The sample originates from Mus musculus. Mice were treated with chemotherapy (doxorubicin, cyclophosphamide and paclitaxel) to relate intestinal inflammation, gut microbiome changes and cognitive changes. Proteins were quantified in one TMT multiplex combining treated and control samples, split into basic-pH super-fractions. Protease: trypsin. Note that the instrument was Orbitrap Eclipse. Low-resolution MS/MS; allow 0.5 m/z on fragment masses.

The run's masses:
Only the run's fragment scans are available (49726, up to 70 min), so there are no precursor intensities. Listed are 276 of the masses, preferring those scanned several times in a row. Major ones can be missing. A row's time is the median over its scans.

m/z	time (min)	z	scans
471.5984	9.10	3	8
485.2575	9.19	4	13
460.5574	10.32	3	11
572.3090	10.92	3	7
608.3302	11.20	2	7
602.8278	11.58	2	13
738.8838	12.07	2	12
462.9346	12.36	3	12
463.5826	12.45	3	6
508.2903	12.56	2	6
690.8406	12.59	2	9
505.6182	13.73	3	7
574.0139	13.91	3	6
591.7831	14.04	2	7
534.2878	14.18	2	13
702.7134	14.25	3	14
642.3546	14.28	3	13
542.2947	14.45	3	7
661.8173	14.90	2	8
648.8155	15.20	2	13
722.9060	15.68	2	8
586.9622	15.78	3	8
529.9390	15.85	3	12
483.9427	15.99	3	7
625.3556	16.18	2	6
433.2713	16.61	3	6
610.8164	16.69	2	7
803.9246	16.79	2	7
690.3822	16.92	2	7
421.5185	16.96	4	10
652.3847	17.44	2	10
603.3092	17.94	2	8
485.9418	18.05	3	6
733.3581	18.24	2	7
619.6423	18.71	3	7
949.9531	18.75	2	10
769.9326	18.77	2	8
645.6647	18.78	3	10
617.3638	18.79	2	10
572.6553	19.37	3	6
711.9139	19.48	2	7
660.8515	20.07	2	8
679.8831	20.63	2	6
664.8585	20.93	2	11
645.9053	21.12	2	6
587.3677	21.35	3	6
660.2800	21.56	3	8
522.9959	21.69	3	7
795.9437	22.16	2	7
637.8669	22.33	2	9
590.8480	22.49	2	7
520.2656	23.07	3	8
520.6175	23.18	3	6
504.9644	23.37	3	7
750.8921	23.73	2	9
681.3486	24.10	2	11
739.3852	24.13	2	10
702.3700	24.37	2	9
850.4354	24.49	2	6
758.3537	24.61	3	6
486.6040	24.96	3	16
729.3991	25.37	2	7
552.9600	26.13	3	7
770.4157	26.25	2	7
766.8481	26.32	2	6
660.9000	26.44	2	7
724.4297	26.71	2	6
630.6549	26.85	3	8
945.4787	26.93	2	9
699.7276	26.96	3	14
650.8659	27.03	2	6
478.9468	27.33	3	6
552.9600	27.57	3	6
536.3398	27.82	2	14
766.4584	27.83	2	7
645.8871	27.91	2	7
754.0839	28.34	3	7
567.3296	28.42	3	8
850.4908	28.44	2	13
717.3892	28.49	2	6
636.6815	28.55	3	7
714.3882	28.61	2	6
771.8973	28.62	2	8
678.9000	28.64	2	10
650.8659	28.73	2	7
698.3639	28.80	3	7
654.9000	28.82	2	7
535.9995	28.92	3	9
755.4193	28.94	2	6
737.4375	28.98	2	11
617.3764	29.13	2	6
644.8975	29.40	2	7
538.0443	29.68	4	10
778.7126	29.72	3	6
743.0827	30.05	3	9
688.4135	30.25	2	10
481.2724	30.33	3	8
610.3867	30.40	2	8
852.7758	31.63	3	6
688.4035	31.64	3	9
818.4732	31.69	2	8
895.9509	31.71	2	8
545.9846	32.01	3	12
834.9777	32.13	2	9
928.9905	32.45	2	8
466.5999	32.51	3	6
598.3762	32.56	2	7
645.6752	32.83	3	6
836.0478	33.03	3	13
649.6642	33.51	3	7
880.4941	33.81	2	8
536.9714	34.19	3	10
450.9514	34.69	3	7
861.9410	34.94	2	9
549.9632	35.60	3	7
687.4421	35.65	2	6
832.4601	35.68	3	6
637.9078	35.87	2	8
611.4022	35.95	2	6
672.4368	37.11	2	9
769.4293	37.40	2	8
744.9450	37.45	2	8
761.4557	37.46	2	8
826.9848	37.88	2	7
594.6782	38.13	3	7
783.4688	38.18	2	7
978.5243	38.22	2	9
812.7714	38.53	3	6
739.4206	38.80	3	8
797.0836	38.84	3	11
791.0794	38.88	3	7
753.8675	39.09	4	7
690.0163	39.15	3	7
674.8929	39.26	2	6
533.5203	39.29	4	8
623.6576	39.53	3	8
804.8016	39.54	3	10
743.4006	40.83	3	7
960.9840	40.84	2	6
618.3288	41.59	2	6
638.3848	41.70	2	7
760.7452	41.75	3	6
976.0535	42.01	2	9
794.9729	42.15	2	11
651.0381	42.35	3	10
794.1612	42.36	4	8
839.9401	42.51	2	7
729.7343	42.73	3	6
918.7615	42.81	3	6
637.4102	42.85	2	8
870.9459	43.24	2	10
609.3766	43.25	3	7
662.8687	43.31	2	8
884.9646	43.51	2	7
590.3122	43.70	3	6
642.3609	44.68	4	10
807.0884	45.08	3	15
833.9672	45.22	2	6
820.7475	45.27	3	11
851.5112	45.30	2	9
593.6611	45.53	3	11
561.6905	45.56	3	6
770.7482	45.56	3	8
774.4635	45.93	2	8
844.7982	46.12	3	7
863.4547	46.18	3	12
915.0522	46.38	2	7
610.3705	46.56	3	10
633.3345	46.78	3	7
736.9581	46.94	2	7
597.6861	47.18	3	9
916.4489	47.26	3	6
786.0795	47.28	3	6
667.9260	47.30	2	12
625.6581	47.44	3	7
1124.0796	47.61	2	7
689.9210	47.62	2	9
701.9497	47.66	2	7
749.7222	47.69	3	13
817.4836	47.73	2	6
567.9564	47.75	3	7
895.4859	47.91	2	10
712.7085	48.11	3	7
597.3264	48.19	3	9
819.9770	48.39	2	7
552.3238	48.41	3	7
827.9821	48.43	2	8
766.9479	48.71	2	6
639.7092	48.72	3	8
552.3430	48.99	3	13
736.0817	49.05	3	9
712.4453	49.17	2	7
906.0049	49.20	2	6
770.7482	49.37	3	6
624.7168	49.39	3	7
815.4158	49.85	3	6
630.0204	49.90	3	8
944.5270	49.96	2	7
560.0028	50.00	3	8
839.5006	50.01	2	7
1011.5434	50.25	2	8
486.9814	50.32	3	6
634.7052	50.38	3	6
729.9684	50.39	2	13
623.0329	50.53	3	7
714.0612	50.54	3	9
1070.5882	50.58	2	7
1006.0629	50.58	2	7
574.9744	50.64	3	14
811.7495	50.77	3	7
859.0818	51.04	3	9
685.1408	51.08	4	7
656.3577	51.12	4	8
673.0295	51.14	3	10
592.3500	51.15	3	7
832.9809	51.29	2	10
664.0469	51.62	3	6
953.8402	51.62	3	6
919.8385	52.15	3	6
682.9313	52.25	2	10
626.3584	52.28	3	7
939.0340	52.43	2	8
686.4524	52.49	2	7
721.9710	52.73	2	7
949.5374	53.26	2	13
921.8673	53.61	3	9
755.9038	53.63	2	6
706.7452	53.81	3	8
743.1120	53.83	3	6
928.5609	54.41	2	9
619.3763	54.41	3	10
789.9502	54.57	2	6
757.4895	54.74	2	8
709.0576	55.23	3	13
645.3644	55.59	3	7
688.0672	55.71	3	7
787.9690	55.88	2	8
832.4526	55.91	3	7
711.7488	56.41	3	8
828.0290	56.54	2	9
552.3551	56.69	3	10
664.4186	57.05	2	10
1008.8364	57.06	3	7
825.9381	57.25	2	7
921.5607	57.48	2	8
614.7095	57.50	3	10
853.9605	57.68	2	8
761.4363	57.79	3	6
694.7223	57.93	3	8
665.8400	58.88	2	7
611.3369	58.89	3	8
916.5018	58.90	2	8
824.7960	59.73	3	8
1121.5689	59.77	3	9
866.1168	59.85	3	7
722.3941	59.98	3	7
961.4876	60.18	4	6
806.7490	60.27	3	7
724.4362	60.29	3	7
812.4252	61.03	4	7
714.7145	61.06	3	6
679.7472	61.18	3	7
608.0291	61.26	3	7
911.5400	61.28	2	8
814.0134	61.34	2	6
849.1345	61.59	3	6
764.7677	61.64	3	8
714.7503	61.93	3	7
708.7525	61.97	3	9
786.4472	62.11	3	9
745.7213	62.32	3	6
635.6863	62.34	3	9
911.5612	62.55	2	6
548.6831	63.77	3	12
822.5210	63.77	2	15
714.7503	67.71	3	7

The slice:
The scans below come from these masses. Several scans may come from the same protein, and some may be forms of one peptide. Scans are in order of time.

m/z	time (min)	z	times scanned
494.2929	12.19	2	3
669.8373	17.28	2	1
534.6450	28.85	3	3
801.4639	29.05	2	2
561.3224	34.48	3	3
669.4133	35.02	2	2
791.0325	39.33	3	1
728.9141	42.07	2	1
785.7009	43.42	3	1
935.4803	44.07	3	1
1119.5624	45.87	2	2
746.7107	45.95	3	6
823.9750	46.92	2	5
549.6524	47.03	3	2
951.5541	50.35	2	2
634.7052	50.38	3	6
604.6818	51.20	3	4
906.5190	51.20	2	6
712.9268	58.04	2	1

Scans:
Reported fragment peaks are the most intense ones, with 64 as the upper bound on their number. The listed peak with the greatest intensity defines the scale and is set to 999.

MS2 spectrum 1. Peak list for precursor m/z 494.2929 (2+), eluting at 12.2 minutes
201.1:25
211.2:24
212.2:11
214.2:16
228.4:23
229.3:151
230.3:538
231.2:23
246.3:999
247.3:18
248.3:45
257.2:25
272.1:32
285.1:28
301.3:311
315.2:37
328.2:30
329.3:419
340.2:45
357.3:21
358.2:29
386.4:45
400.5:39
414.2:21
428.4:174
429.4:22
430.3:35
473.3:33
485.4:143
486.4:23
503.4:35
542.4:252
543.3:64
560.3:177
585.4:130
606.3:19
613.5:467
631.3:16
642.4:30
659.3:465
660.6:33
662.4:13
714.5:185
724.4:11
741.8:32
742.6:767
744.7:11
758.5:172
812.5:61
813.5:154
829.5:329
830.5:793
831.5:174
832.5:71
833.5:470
Explained peaks: y2 +AR at 246.3, y5 +GAE at 503.4, y6 +G at 560.3, y7 +V at 659.3, b1 +[+229.1629]-V at 329.3, b2 +V at 428.4, b5 +GGA at 613.5, b6 +E at 742.6, b7 +A at 813.5, y2-NH3 at 229.3, y3-H2O at 357.3, y3-NH3 at 358.2, y7-NH3 at 642.4, a1 at 301.3, a2 at 400.5, a5 at 585.4, a6 at 714.5, b4 or y6-H2O at 542.4
Match: [+229.1629]-VVGGAEAR (confident)

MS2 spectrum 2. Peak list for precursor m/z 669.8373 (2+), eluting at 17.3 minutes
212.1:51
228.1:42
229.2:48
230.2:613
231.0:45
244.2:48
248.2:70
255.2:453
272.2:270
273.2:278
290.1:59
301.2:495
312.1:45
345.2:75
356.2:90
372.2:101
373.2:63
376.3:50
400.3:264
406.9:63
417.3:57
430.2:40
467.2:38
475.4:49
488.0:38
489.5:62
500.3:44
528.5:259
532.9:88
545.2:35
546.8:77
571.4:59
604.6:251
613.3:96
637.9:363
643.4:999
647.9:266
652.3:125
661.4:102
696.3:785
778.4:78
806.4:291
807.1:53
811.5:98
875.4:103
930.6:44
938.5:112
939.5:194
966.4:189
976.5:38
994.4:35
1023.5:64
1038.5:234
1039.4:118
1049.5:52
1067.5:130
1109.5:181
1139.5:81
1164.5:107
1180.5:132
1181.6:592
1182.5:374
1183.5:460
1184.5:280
Explained peaks: y2 +PR at 272.2, y3 +T at 373.2, y5 +YC[+57.0215] at 696.3, y6 +D at 811.5, y7 +Q at 939.5, y8 +V at 1038.5, b1 +[+229.1629]-A at 301.2, b2 +V at 400.3, b3 +Q at 528.5, b4 +D at 643.4, b5 +Y at 806.4, b6 +C[+57.0215] at 966.4, b7 +T at 1067.5, b8 +P at 1164.5, y2-NH3 at 255.2, y3-NH3 at 356.2, b7-H2O at 1049.5, a1 at 273.2, a2 at 372.2, a3 at 500.3, a5 at 778.4, a6 at 938.5, y8 13C at 1039.4
Match: [+229.1629]-AVQDYC[+57.0215]TPR (confident)

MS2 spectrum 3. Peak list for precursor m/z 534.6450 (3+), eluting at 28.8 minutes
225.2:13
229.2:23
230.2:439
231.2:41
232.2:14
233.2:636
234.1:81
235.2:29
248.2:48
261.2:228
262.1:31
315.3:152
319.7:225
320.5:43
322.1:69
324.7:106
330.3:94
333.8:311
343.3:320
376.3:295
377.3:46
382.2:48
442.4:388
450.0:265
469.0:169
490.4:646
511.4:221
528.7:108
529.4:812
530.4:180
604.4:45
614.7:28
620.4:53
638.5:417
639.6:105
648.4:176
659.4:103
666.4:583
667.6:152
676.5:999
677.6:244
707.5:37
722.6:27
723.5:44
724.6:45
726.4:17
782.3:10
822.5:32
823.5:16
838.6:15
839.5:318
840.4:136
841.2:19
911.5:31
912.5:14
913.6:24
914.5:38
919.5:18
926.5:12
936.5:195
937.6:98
Explained peaks: y1 +K[+229.1629] at 376.3, y2 +N at 490.4, y3 +W at 676.5, y4 +Y at 839.5, y5 +P at 936.5, y5^2 at 469.0, b1 +[+229.1629]-I at 343.3, b2 +V at 442.4, b3 +S at 529.4, b4 +H at 666.4, b4^2 at 333.8, b6 +PY at 926.5, y3-NH3 at 659.4, y4-NH3 at 822.5, b3-H2O at 511.4, b4-H2O^2 at 324.7, a1 at 315.3, y1 13C at 377.3, b3 13C at 530.4, b4 13C at 667.6, y3 13C at 677.6, y4-NH3 13C at 823.5, y4 13C at 840.4, y5 13C at 937.6
Match: [+229.1629]-IVSHPYWNK[+229.1629] (confident)

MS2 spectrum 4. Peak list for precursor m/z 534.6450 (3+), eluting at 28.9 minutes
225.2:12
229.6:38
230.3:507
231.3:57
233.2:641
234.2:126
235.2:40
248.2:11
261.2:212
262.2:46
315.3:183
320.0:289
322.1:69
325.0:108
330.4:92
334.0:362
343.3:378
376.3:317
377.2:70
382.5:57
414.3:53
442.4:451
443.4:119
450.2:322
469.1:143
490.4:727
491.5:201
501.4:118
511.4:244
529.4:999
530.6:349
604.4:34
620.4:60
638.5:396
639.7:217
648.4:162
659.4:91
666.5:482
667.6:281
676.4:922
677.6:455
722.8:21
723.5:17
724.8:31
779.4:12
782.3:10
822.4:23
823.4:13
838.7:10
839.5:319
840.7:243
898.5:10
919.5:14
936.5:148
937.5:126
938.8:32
Same precursor as scan 3 and at about the same time. The peaks in common include scan 3's b4, b4^2, y1, y2, y3, y4, y5 and y5^2.
Explained peaks: y1 +K[+229.1629] at 376.3, y2 +N at 490.4, y3 +W at 676.4, y4 +Y at 839.5, y5 +P at 936.5, y5^2 at 469.1, b1 +[+229.1629]-I at 343.3, b2 +V at 442.4, b3 +S at 529.4, b4 +H at 666.5, b4^2 at 334.0, b5^2 +P at 382.5, y3-NH3 at 659.4, y4-NH3 at 822.4, b3-H2O at 511.4, b4-H2O at 648.4, b4-H2O^2 at 325.0, a1 at 315.3, a2 at 414.3, a3 at 501.4, y1 13C at 377.2, b2 13C at 443.4, y2 13C at 491.5, b3 13C at 530.6, y3 13C at 677.6, y4-NH3 13C at 823.4
Match: [+229.1629]-IVSHPYWNK[+229.1629] (confident)

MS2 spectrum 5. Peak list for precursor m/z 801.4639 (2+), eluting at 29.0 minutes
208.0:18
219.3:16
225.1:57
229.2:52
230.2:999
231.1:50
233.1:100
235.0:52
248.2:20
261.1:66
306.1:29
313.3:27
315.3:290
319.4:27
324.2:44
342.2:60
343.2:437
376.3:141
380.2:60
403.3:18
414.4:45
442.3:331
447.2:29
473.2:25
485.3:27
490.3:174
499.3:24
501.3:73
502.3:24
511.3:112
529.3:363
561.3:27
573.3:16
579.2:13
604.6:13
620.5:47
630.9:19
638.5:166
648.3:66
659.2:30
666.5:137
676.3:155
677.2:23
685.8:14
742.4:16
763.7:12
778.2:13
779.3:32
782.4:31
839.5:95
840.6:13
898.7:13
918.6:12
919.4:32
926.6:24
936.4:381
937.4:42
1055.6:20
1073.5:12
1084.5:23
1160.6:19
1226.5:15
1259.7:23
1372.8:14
The same neutral mass as scan 3, in a different charge state and at about the same time. Shared peaks include scan 3's b3, b4, b6, y1, y2, y3, y4 and y5.
Explained peaks: y1 +K[+229.1629] at 376.3, y2 +N at 490.3, y3 +W at 676.3, y4 +Y at 839.5, y5 +P at 936.4, y8 +VSH at 1259.7, b1 +[+229.1629]-I at 343.2, b2 +V at 442.3, b3 +S at 529.3, b4 +H at 666.5, b6 +PY at 926.6, y2-NH3 at 473.2, y5-NH3 at 919.4, b3-H2O at 511.3, b4-H2O at 648.3, a1 at 315.3, a2 at 414.4, a3 at 501.3, a7 at 1084.5, y3 13C at 677.2, y4 13C at 840.6, y5 13C at 937.4
Match: [+229.1629]-IVSHPYWNK[+229.1629] (confident)

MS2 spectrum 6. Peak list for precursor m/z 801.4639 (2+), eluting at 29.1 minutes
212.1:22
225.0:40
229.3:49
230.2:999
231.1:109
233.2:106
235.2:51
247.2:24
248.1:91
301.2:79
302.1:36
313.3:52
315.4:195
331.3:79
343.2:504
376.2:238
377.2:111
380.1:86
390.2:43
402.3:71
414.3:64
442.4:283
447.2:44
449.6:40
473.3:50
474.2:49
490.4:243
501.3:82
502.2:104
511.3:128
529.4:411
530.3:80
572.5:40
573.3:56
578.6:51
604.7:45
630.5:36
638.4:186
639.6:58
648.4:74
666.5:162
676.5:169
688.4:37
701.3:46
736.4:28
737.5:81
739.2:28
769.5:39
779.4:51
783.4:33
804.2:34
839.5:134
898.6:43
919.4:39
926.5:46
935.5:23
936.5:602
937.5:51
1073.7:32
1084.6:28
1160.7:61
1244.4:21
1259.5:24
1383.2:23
Same precursor as scan 5 and at about the same time. The peaks in common include that scan's b3, b4, b6, y1, y2, y3, y4 and y5.
Explained peaks: y1 +K[+229.1629] at 376.2, y2 +N at 490.4, y3 +W at 676.5, y4 +Y at 839.5, y5 +P at 936.5, y6 +H at 1073.7, y7 +S at 1160.7, y8^2 +V at 630.5, b1 +[+229.1629]-I at 343.2, b2 +V at 442.4, b3 +S at 529.4, b4 +H at 666.5, b6 +PY at 926.5, y2-NH3 at 473.3, b3-H2O at 511.3, b4-H2O at 648.4, a1 at 315.4, a2 at 414.3, a3 at 501.3, a4 at 638.4, a6 at 898.6, b3 13C at 530.3, y5 13C at 937.5
Match: [+229.1629]-IVSHPYWNK[+229.1629] (confident)

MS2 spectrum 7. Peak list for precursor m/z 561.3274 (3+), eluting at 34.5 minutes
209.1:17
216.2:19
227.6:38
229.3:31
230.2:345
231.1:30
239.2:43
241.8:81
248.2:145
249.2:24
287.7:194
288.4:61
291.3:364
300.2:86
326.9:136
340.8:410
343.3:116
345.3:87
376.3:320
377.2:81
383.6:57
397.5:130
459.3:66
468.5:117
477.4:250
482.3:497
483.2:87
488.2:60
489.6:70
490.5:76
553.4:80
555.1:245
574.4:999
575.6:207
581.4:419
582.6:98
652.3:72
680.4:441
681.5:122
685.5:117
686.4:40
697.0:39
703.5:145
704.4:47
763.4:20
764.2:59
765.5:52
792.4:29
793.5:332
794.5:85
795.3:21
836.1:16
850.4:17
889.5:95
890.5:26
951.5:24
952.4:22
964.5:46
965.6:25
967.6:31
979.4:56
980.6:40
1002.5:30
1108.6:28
Explained peaks: y1 +K[+229.1629] at 376.3, y2 +T at 477.4, y2^2 at 239.2, y3 +P at 574.4, y3^2 at 287.7, y4 +E at 703.5, y5 +W at 889.5, y6 +L at 1002.5, b1 +[+229.1629]-D at 345.3, b2 +H at 482.3, b2^2 at 241.8, b3 +V at 581.4, b3^2 at 291.3, b4 +V at 680.4, b4^2 at 340.8, b5 +L at 793.5, b5^2 at 397.5, b6 +W at 979.4, b6^2 at 490.5, b7 +E at 1108.6, b7^2 at 555.1, y2-H2O at 459.3, y4-H2O at 685.5, a3 at 553.4, y1 13C at 377.2, b2 13C at 483.2, y3 13C at 575.6, b4 13C at 681.5, y4 13C at 704.4, b5 13C at 794.5, y5 13C at 890.5, b6 13C at 980.6
Match: [+229.1629]-DHVVLWEPTK[+229.1629] (confident)

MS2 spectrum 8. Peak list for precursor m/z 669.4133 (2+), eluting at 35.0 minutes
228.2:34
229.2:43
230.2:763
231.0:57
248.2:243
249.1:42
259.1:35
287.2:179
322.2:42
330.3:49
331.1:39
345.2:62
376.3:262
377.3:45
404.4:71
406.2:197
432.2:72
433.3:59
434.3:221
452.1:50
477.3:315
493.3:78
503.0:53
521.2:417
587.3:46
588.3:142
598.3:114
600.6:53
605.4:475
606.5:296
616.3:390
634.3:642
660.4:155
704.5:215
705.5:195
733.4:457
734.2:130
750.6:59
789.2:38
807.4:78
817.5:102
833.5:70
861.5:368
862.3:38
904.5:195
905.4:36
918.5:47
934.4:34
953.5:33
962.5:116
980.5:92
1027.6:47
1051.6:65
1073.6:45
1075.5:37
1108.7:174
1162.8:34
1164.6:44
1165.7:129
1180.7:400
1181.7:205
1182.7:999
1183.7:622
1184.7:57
Explained peaks: y1 +K[+229.1629] at 376.3, y2 +T at 477.3, y3 +Q at 605.4, y4 +V at 704.5, y5 +L at 817.5, y6 +S at 904.5, y7 +F at 1051.6, b1 +[+229.1629]-G at 287.2, b2 +F at 434.3, b3 +S at 521.2, b4 +L at 634.3, b5 +V at 733.4, b6 +Q at 861.5, b7 +T at 962.5, y3-H2O at 587.3, y3-NH3 at 588.3, b4-H2O at 616.3, a2 at 406.2, a3 at 493.3, a6 at 833.5, p-H2O^2 at 660.4, y1 13C at 377.3, b6 13C at 862.3, y6 13C at 905.4
Match: [+229.1629]-GFSLVQTK[+229.1629] (confident)

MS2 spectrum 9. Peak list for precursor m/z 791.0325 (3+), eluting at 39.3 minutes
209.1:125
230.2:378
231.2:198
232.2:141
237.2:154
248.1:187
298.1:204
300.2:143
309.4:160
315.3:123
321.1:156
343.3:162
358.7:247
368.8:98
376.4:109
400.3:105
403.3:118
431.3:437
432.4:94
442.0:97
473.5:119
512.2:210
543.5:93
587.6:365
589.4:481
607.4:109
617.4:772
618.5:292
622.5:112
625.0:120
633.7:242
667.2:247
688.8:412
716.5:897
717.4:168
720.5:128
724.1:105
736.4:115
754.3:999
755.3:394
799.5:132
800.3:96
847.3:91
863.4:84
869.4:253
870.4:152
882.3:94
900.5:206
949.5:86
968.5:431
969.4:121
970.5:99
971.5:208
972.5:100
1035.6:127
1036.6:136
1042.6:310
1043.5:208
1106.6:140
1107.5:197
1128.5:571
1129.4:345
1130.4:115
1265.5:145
Explained peaks: y5 at 667.2, y6 +S at 754.3, y7 +D at 869.4, y8 +V at 968.5, y9 +C[+57.0215] at 1128.5, y10 +H at 1265.5, b2 +[+229.1629]-SN at 431.3, b3 +W at 617.4, b4 +V at 716.5, b5 +M[+15.9949] at 863.4, b7 +TA at 1035.6, b8 +A at 1106.6, b9^2 +H at 622.5, y6-H2O at 736.4, a2 at 403.3, a3 at 589.4, b2 13C at 432.4, b3 13C at 618.5, b4 13C at 717.4, y6 13C at 755.3, y7 13C at 870.4, y8 13C at 969.4, y9 13C at 1129.4
Match: [+229.1629]-SNWVM[+15.9949]TAAHC[+57.0215]VDSPMTYR (confident)

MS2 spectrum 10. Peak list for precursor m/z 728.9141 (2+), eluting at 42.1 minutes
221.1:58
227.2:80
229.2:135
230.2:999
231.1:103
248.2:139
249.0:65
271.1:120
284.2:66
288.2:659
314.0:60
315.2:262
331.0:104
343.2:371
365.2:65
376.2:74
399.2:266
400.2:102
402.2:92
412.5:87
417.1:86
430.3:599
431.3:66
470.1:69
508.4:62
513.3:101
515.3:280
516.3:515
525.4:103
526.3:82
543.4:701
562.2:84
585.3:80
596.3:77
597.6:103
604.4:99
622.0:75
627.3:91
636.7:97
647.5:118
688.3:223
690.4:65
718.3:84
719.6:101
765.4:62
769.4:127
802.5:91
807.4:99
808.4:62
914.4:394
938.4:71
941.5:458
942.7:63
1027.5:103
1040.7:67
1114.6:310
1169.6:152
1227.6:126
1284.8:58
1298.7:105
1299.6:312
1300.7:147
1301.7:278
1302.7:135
Explained peaks: y2 +LR at 288.2, y3 +E at 417.1, y4 +V at 516.3, y6 +GD at 688.3, y8 +PE at 914.4, y9 +L at 1027.5, y10 +S at 1114.6, b1 +[+229.1629]-L at 343.2, b2 +S at 430.3, b3 +L at 543.4, b5 +PE at 769.4, b7 +GD at 941.5, b8 +V at 1040.7, b9 +E at 1169.6, y2-NH3 at 271.1, y3-H2O at 399.2, b3-H2O at 525.4, a1 at 315.2, a2 at 402.2, a3 at 515.3, b2 13C at 431.3
Match: [+229.1629]-LSLPEGDVELR (confident)

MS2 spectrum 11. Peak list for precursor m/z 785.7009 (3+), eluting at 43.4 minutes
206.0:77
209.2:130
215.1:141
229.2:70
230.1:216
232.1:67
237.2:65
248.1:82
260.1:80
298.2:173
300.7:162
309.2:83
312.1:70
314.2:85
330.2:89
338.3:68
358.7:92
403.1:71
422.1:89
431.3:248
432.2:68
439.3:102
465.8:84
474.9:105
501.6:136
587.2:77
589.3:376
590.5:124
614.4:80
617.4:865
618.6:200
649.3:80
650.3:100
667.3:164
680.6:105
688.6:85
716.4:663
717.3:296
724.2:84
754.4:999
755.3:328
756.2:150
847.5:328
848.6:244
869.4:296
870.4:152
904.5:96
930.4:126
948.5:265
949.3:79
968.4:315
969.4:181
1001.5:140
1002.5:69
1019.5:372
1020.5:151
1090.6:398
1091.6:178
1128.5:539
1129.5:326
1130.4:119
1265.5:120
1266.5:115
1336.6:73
Relative to scan 9, the neutral mass is about 15.99 Da lighter. The peaks in common include that scan's b3, b4, y5, y6, y7, y8, y9 and y10. Moved by the same mass, divided by the ion's charge: that scan's b5 to 847.5, b7 to 1019.5, b8 to 1090.6, b9^2 to 614.4.
Explained peaks: y2 +YR at 338.3, y3 +T at 439.3, y5 +PM at 667.3, y6 +S at 754.4, y7 +D at 869.4, y8 +V at 968.4, y9 +C[+57.0215] at 1128.5, y10 +H at 1265.5, y11 +A at 1336.6, y17^3 at 680.6, b2 +[+229.1629]-SN at 431.3, b3 +W at 617.4, b3^2 at 309.2, b4 +V at 716.4, b5 +M at 847.5, b6 +T at 948.5, b6^2 at 474.9, b7 +A at 1019.5, b8 +A at 1090.6, b9^2 +H at 614.4, y5-H2O at 649.3, y5-NH3 at 650.3, b6-H2O at 930.4, b7-H2O at 1001.5, a2 at 403.1, a3 at 589.3, b2 13C at 432.2, b3 13C at 618.6, b4 13C at 717.3, y6 13C at 755.3, y7 13C at 870.4, b6 13C at 949.3, y8 13C at 969.4, b7 13C at 1020.5, b8 13C at 1091.6, y9 13C at 1129.5, y10 13C at 1266.5
Match: [+229.1629]-SNWVMTAAHC[+57.0215]VDSPMTYR (confident)

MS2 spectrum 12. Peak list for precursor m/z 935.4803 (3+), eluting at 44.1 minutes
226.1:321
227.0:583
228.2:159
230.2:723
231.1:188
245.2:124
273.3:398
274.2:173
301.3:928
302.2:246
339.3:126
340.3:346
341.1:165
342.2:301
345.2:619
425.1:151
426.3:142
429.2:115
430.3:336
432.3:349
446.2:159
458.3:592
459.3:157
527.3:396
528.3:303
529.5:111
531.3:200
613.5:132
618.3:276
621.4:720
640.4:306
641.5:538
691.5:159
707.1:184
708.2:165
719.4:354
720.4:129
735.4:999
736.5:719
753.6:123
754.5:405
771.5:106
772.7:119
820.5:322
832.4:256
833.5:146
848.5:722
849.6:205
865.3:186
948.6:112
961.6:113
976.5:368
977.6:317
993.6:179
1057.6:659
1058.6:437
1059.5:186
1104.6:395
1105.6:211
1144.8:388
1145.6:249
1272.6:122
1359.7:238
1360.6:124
Explained peaks: y4 at 432.3, y5 +V at 531.3, y6 +S at 618.3, y7 +T at 719.4, y8 +L at 832.4, y10 +PQ at 1057.6, y11 +S at 1144.8, y12 +Q at 1272.6, y13 +S at 1359.7, b1 +[+229.1629]-D at 345.2, b2 +I at 458.3, b3 +Y at 621.4, b4 +N at 735.4, b5 +L at 848.5, b6 +Q at 976.5, b7 +Q at 1104.6, a2 at 430.3, a6 at 948.6, b2 13C at 459.3, y7 13C at 720.4, y8 13C at 833.5, b5 13C at 849.6, y10 13C at 1058.6, b7 13C at 1105.6, y11 13C at 1145.6, y13 13C at 1360.6
Match: [+229.1629]-DIYNLQQPEDSQSPQLTSVGSLR (confident)

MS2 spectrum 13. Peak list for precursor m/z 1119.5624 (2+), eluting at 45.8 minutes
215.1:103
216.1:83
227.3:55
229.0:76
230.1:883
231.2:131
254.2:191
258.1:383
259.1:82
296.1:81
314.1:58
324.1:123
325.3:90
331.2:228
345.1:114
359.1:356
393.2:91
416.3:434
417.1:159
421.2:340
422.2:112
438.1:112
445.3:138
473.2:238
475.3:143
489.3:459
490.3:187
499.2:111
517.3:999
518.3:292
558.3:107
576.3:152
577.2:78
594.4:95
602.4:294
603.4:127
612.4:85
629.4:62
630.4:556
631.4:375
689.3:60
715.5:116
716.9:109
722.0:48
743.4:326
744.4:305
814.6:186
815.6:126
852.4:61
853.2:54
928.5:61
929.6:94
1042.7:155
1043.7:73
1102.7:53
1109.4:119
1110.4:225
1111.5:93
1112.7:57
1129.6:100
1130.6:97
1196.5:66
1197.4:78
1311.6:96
Explained peaks: y4 at 475.3, y5 +T at 576.3, y6 +I at 689.3, y7 +Y at 852.4, y9 +PC[+57.0215] at 1109.4, y10 +S at 1196.5, b1 +[+229.1629]-E at 359.1, b2 +G at 416.3, b3 +T at 517.3, b4 +I at 630.4, b5 +L at 743.4, b6 +A at 814.6, b7 +N at 928.5, b8 +N at 1042.7, b9 +S at 1129.6, y2-NH3 at 215.1, y5-H2O at 558.3, b3-H2O at 499.2, b4-H2O at 612.4, a1 at 331.2, a3 at 489.3, a4 at 602.4, a5 at 715.5, p-H2O^2 at 1110.4, b2 13C at 417.1, b3 13C at 518.3, b6 13C at 815.6, b8 13C at 1043.7
Match: [+229.1629]-EGTILANNSPC[+57.0215]YITGWGR (confident)

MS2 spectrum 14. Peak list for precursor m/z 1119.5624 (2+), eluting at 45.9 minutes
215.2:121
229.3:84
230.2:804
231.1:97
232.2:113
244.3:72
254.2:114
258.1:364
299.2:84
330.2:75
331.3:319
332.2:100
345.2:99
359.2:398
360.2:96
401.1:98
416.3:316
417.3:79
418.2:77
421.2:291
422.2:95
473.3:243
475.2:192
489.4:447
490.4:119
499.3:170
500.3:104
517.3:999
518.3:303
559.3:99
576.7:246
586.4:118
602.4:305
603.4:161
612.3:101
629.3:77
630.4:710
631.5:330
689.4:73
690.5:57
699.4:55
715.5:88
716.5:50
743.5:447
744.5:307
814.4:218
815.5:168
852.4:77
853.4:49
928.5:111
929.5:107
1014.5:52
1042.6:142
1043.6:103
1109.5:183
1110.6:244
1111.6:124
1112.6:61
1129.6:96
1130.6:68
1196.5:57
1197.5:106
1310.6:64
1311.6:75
The same precursor as scan 13 and at about the same time. The peaks in common include that scan's b7, b8, b9, y4, y6, y7, y9 and y10.
Explained peaks: y2 +GR at 232.2, y3 +W at 418.2, y4 +G at 475.2, y6 +IT at 689.4, y7 +Y at 852.4, y9 +PC[+57.0215] at 1109.5, y10 +S at 1196.5, y11 +N at 1310.6, b1 +[+229.1629]-E at 359.2, b2 +G at 416.3, b3 +T at 517.3, b4 +I at 630.4, b5 +L at 743.5, b6 +A at 814.4, b7 +N at 928.5, b8 +N at 1042.6, b9 +S at 1129.6, y2-NH3 at 215.2, y3-NH3 at 401.1, y5-NH3 at 559.3, b3-H2O at 499.3, b4-H2O at 612.3, a1 at 331.3, a3 at 489.4, a4 at 602.4, a5 at 715.5, a8 at 1014.5, p-H2O^2 at 1110.6, b1 13C at 360.2, b2 13C at 417.3, b3 13C at 518.3, b4 13C at 631.5, y7 13C at 853.4, b8 13C at 1043.6, b9 13C at 1130.6
Match: [+229.1629]-EGTILANNSPC[+57.0215]YITGWGR (confident)

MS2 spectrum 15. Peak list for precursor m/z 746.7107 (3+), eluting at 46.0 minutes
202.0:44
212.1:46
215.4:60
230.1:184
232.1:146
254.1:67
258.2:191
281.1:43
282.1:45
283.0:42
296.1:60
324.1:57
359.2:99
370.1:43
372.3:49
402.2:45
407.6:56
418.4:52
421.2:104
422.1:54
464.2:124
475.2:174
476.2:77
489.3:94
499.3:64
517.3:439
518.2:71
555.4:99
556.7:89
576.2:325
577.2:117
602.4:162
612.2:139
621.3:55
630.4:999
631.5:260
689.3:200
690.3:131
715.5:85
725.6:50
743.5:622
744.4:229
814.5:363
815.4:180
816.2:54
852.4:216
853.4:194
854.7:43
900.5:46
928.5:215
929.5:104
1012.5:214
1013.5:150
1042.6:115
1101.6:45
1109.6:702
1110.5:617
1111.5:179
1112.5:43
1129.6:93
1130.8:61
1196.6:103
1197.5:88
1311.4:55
The same neutral mass as scan 13, in a different charge state and at about the same time. The peaks in common include that scan's b8, b9, y4, y5, y6, y7, y9 and y10.
Explained peaks: y2 +GR at 232.1, y4 +GW at 475.2, y5 +T at 576.2, y6 +I at 689.3, y7 +Y at 852.4, y8 +C[+57.0215] at 1012.5, y9 +P at 1109.6, y9^2 at 555.4, y10 +S at 1196.6, b1 +[+229.1629]-E at 359.2, b3 +GT at 517.3, b4 +I at 630.4, b5 +L at 743.5, b6 +A at 814.5, b7 +N at 928.5, b8 +N at 1042.6, b9 +S at 1129.6, b3-H2O at 499.3, b4-H2O at 612.2, a3 at 489.3, a4 at 602.4, a7 at 900.5, b3 13C at 518.2, y5 13C at 577.2, b4 13C at 631.5, b5 13C at 744.4, b6 13C at 815.4, b7 13C at 929.5, y8 13C at 1013.5, y9 13C at 1110.5, b9 13C at 1130.8, y10 13C at 1197.5
Match: [+229.1629]-EGTILANNSPC[+57.0215]YITGWGR (confident)

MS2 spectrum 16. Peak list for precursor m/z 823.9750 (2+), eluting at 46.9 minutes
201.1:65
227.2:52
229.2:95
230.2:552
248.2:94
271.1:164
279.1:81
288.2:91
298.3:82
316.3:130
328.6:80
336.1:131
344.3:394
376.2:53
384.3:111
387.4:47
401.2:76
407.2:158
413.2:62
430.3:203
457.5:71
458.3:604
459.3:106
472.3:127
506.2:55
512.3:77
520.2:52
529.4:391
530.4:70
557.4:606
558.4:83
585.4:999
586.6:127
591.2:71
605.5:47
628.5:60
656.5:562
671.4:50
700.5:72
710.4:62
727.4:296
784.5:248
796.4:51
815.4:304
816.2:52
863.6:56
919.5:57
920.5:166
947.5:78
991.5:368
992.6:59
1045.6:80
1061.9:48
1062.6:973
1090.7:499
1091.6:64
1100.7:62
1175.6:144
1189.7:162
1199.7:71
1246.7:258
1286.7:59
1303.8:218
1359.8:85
Explained peaks: y2 +LR at 288.2, y3 +L at 401.2, y4 +A at 472.3, y5 +I at 585.4, y6 +D at 700.5, y7 +Y at 863.6, y8 +G at 920.5, y9 +A at 991.5, y10 +V at 1090.7, y11 +V at 1189.7, y12 +N at 1303.8, b1 +[+229.1629]-N at 344.3, b2 +N at 458.3, b3 +V at 557.4, b4 +V at 656.5, b5 +A at 727.4, b6 +G at 784.5, b7 +Y at 947.5, b8 +D at 1062.6, b9 +I at 1175.6, b10 +A at 1246.7, b11 +L at 1359.8, y2-NH3 at 271.1, y3-NH3 at 384.3, y12-NH3 at 1286.7, b5-NH3 at 710.4, b8-NH3 at 1045.6, a1 at 316.3, a2 at 430.3, a3 at 529.4, a4 at 628.5, a7 at 919.5, p-H2O^2 at 815.4, b2 13C at 459.3, b3 13C at 558.4, y5 13C at 586.6, y9 13C at 992.6, y10 13C at 1091.6
Match: [+229.1629]-NNVVAGYDIALLR (confident)

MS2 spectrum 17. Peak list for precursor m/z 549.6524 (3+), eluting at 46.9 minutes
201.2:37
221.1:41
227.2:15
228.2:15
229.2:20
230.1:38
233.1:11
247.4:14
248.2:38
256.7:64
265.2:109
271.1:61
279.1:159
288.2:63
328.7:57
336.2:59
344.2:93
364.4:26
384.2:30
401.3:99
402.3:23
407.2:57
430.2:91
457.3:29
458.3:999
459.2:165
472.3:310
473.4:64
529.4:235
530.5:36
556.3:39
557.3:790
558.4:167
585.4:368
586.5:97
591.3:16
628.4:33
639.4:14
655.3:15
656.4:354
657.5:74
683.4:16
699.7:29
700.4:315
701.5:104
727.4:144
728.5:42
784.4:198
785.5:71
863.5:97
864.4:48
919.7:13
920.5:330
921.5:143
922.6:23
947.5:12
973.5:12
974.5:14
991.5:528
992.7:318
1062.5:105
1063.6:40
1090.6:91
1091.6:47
Same neutral mass as scan 16, in a different charge state and at about the same time. Recurring here: scan 16's y3, y4, y5, y6, y7, y8, y9 and y10.
Explained peaks: y2 +LR at 288.2, y3 +L at 401.3, y3^2 at 201.2, y4 +A at 472.3, y5 +I at 585.4, y6 +D at 700.4, y7 +Y at 863.5, y8 +G at 920.5, y9 +A at 991.5, y10 +V at 1090.6, b1 +[+229.1629]-N at 344.2, b2 +N at 458.3, b3 +V at 557.3, b3^2 at 279.1, b4 +V at 656.4, b5 +A at 727.4, b6 +G at 784.4, b7 +Y at 947.5, b8 +D at 1062.5, y2-NH3 at 271.1, a2 at 430.2, a3 at 529.4, a4 at 628.4, y3 13C at 402.3, b2 13C at 459.2, y4 13C at 473.4, b3 13C at 558.4, y5 13C at 586.5, b4 13C at 657.5, y6 13C at 701.5, b5 13C at 728.5, b6 13C at 785.5, y7 13C at 864.4, y8 13C at 921.5, y9 13C at 992.7, b8 13C at 1063.6, y10 13C at 1091.6
Match: [+229.1629]-NNVVAGYDIALLR (confident)

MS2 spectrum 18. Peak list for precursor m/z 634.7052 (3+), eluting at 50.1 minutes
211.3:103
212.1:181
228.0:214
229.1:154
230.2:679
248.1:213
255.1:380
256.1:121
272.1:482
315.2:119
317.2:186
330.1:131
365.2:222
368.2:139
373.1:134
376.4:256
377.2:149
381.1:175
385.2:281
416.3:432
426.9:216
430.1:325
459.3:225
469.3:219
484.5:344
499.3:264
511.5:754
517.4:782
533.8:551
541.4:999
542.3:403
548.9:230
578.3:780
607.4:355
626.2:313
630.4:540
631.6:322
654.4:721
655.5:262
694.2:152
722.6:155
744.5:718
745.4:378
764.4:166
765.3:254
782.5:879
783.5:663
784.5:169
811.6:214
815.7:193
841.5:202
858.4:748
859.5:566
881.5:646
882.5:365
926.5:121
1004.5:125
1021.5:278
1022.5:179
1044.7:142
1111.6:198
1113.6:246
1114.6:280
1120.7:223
Explained peaks: y2 +PR at 272.1, y3 +L at 385.2, y4 +V at 484.5, y5 +G at 541.4, y6 +L at 654.4, y7 +Q at 782.5, y8 +V at 881.5, y9 +Y at 1044.7, b1 +[+229.1629]-S at 317.2, b2 +V at 416.3, b3 +T at 517.4, b4 +L at 630.4, b5 +N at 744.5, b6 +N at 858.4, b7 +Y at 1021.5, b7^2 at 511.5, b8 +V at 1120.7, b3-H2O at 499.3, b6-NH3 at 841.5, y5 13C at 542.3, y6 13C at 655.5, b5 13C at 745.4, y8 13C at 882.5, b7 13C at 1022.5
Match: [+229.1629]-SVTLNNYVQLGVLPR (confident)

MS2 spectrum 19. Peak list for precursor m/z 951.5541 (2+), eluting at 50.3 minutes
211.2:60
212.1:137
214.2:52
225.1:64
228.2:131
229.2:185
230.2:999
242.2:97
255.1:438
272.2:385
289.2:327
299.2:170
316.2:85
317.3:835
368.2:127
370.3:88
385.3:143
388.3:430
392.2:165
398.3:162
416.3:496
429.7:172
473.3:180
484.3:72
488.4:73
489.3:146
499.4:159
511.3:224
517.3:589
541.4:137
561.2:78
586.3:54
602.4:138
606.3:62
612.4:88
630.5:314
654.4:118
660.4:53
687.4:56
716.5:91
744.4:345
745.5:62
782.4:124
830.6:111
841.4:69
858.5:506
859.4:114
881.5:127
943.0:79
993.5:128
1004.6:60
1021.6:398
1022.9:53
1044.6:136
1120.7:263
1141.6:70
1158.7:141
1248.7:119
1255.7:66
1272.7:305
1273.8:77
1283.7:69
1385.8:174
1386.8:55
Same neutral mass as scan 18, in a different charge state and at about the same time. Shared peaks include scan 18's y2, y3, y4, y5, y6, y7, y8 and y9.
Explained peaks: y2 +PR at 272.2, y3 +L at 385.3, y4 +V at 484.3, y5 +G at 541.4, y6 +L at 654.4, y7 +Q at 782.4, y8 +V at 881.5, y9 +Y at 1044.6, y10 +N at 1158.7, y11 +N at 1272.7, y12 +L at 1385.8, b1 +[+229.1629]-S at 317.3, b2 +V at 416.3, b3 +T at 517.3, b4 +L at 630.5, b5 +N at 744.4, b6 +N at 858.5, b7 +Y at 1021.6, b8 +V at 1120.7, b9 +Q at 1248.7, y2-NH3 at 255.1, y3-NH3 at 368.2, y10-NH3 at 1141.6, y11-NH3 at 1255.7, b2-H2O at 398.3, b3-H2O at 499.4, b4-H2O at 612.4, b6-NH3 at 841.4, b7-NH3 at 1004.6, a1 at 289.2, a2 at 388.3, a3 at 489.3, a4 at 602.4, a5 at 716.5, a6 at 830.6, a7 at 993.5, b5 13C at 745.5, b6 13C at 859.4, y11 13C at 1273.8, y12 13C at 1386.8
Match: [+229.1629]-SVTLNNYVQLGVLPR (confident)

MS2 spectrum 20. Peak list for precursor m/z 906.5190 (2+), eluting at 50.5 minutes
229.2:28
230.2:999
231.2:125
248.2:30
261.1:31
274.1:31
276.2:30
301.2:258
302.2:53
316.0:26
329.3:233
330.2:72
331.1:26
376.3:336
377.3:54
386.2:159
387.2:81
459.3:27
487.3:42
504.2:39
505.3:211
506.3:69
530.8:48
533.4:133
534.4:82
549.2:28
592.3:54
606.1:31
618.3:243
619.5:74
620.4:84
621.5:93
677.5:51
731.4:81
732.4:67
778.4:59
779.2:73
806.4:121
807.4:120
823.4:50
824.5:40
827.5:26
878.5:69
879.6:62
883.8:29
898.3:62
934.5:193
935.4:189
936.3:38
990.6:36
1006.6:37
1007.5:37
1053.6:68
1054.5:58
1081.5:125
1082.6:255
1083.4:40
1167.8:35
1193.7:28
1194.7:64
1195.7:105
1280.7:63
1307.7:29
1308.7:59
Explained peaks: y1 +K[+229.1629] at 376.3, y3 +LE at 618.3, y4 +I at 731.4, y5 +F at 878.5, y6 +Q at 1006.6, b1 +[+229.1629]-V at 329.3, b2 +G at 386.2, b3 +F at 533.4, b4 +S at 620.4, b5 +G at 677.5, b6 +E at 806.4, b7 +Q at 934.5, b8 +F at 1081.5, b9 +I at 1194.7, b10 +L at 1307.7, y2-H2O at 487.3, a1 at 301.2, a4 at 592.3, a8 at 1053.6, y2 or a3 at 505.3, y1 13C at 377.3, y3 13C at 619.5
Match: [+229.1629]-VGFSGEQFILEK[+229.1629] (confident)

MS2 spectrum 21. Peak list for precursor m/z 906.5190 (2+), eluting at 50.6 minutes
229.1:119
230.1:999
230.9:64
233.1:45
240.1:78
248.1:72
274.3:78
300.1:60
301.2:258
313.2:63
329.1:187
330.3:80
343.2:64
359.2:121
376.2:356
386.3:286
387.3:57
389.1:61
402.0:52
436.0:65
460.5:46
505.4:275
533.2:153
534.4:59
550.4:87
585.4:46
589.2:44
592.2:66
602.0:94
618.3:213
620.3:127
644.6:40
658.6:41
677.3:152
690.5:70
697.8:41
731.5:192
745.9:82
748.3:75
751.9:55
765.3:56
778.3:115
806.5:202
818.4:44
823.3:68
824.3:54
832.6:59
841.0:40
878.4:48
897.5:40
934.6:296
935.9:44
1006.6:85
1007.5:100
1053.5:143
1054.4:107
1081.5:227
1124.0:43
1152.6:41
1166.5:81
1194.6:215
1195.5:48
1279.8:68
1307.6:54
Same precursor as scan 20 and at about the same time. Shared peaks include scan 20's b8, b9, b10, y1, y3, y4, y5 and y6.
Explained peaks: y1 +K[+229.1629] at 376.2, y3 +LE at 618.3, y4 +I at 731.5, y5 +F at 878.4, y6 +Q at 1006.6, b1 +[+229.1629]-V at 329.1, b2 +G at 386.3, b3 +F at 533.2, b4 +S at 620.3, b5 +G at 677.3, b6 +E at 806.5, b7 +Q at 934.6, b8 +F at 1081.5, b9 +I at 1194.6, b10 +L at 1307.6, y1-NH3 at 359.2, a1 at 301.2, a4 at 592.2, a6 at 778.3, a8 at 1053.5, y2 or a3 at 505.4, p-H2O^2 at 897.5, b2 13C at 387.3, b3 13C at 534.4, b9 13C at 1195.5
Match: [+229.1629]-VGFSGEQFILEK[+229.1629] (confident)

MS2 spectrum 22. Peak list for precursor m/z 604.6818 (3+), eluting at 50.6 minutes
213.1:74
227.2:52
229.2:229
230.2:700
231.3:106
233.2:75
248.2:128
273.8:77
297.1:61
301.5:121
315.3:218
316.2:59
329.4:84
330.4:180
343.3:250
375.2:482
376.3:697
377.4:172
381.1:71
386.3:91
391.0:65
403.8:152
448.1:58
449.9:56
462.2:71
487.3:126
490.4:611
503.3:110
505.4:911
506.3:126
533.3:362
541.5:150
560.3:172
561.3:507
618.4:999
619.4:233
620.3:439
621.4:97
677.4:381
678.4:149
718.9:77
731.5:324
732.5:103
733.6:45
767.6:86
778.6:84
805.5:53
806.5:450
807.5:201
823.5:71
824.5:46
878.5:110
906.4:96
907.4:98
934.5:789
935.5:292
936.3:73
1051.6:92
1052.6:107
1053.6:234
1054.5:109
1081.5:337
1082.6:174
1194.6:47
The same neutral mass as scan 20, at another charge and at about the same time. Recurring here: scan 20's b6, b7, b8, b9, y1, y3, y4 and y5.
Explained peaks: y1 +K[+229.1629] at 376.3, y2 +E at 505.4, y3 +L at 618.4, y4 +I at 731.5, y5 +F at 878.5, b2 +[+229.1629]-VG at 386.3, b3 +F at 533.3, b4 +S at 620.3, b5 +G at 677.4, b6 +E at 806.5, b6^2 at 403.8, b7 +Q at 934.5, b8 +F at 1081.5, b8^2 at 541.5, b9 +I at 1194.6, b11^2 +LE at 718.9, y2-H2O at 487.3, y1 13C at 377.4, y2 13C at 506.3, y3 13C at 619.4, b4 13C at 621.4, b5 13C at 678.4, y4 13C at 732.5, b6 13C at 807.5, b7 13C at 935.5, b8 13C at 1082.6
Match: [+229.1629]-VGFSGEQFILEK[+229.1629] (confident)

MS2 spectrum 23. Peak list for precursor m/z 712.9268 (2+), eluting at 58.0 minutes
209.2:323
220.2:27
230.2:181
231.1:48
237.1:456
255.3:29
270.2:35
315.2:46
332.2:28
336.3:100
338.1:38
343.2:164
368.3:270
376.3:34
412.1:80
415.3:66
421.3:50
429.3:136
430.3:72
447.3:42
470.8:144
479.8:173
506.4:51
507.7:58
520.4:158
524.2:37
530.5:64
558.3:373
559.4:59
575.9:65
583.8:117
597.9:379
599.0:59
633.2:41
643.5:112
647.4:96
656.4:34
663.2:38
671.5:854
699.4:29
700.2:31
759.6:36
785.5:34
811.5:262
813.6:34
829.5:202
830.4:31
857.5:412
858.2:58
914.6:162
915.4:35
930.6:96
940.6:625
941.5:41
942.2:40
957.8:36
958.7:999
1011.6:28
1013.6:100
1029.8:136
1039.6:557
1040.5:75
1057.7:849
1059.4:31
Explained peaks: y3 +HVL at 368.3, b1 +[+229.1629]-L at 343.2, b2 +S at 430.3, b3 +Q at 558.3, b4 +I at 671.5, b5 +W at 857.5, b6 +T at 958.7, b7 +V at 1057.7, b8^2 +H at 597.9, b9^2 +V at 647.4, b6-H2O at 940.6, b7-H2O at 1039.6, a1 at 315.2, a3 at 530.5, a4 at 643.5, a5 at 829.5, a6 at 930.6, b3 13C at 559.4, b7-H2O 13C at 1040.5
Match: [+229.1629]-LSQIWTVHVL (confident)

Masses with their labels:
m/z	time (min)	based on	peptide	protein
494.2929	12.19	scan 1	[+229.1629]-VVGGAEAR	Cela1
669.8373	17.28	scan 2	[+229.1629]-AVQDYC[+57.0215]TPR	Crybg2
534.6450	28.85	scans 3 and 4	[+229.1629]-IVSHPYWNK[+229.1629]	Cela1
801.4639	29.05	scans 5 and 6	[+229.1629]-IVSHPYWNK[+229.1629]	Cela1
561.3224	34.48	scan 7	[+229.1629]-DHVVLWEPTK[+229.1629]	Crybg2
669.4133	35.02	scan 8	[+229.1629]-GFSLVQTK[+229.1629]	Rp2
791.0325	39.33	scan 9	[+229.1629]-SNWVM[+15.9949]TAAHC[+57.0215]VDSPMTYR	Cela1
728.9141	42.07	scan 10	[+229.1629]-LSLPEGDVELR	Crybg2
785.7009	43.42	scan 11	[+229.1629]-SNWVMTAAHC[+57.0215]VDSPMTYR	Cela1
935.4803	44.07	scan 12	[+229.1629]-DIYNLQQPEDSQSPQLTSVGSLR	Crybg2
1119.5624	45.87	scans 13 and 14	[+229.1629]-EGTILANNSPC[+57.0215]YITGWGR	Cela1
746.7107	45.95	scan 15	[+229.1629]-EGTILANNSPC[+57.0215]YITGWGR	Cela1
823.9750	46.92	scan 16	[+229.1629]-NNVVAGYDIALLR	Cela1
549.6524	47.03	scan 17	[+229.1629]-NNVVAGYDIALLR	Cela1
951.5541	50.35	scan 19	[+229.1629]-SVTLNNYVQLGVLPR	Cela1
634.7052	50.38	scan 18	[+229.1629]-SVTLNNYVQLGVLPR	Cela1
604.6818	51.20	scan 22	[+229.1629]-VGFSGEQFILEK[+229.1629]	Crybg2
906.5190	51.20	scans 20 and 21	[+229.1629]-VGFSGEQFILEK[+229.1629]	Crybg2
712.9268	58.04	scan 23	[+229.1629]-LSQIWTVHVL	Crybg2

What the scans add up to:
- Scans 1, 3, 4, 5, 6, 9, 11, 13, 14, 15, 16, 17, 18 and 19: 6 peptides of Chymotrypsin-like elastase family member 1 (Cela1, Q91X79). These scans cover residues 27-34, 63-80, 103-124 and 128-160 of its 266 residues.
- Scans 2, 7, 10, 12, 20, 21, 22 and 23: 6 peptides of Crystallin beta-gamma domain containing 2 (Crybg2, A0A2I3BQG2). These scans cover residues 1203-1213, 1230-1238, 1352-1374, 1475-1486, 1804-1813 and 1816-1825 of its 1825 residues.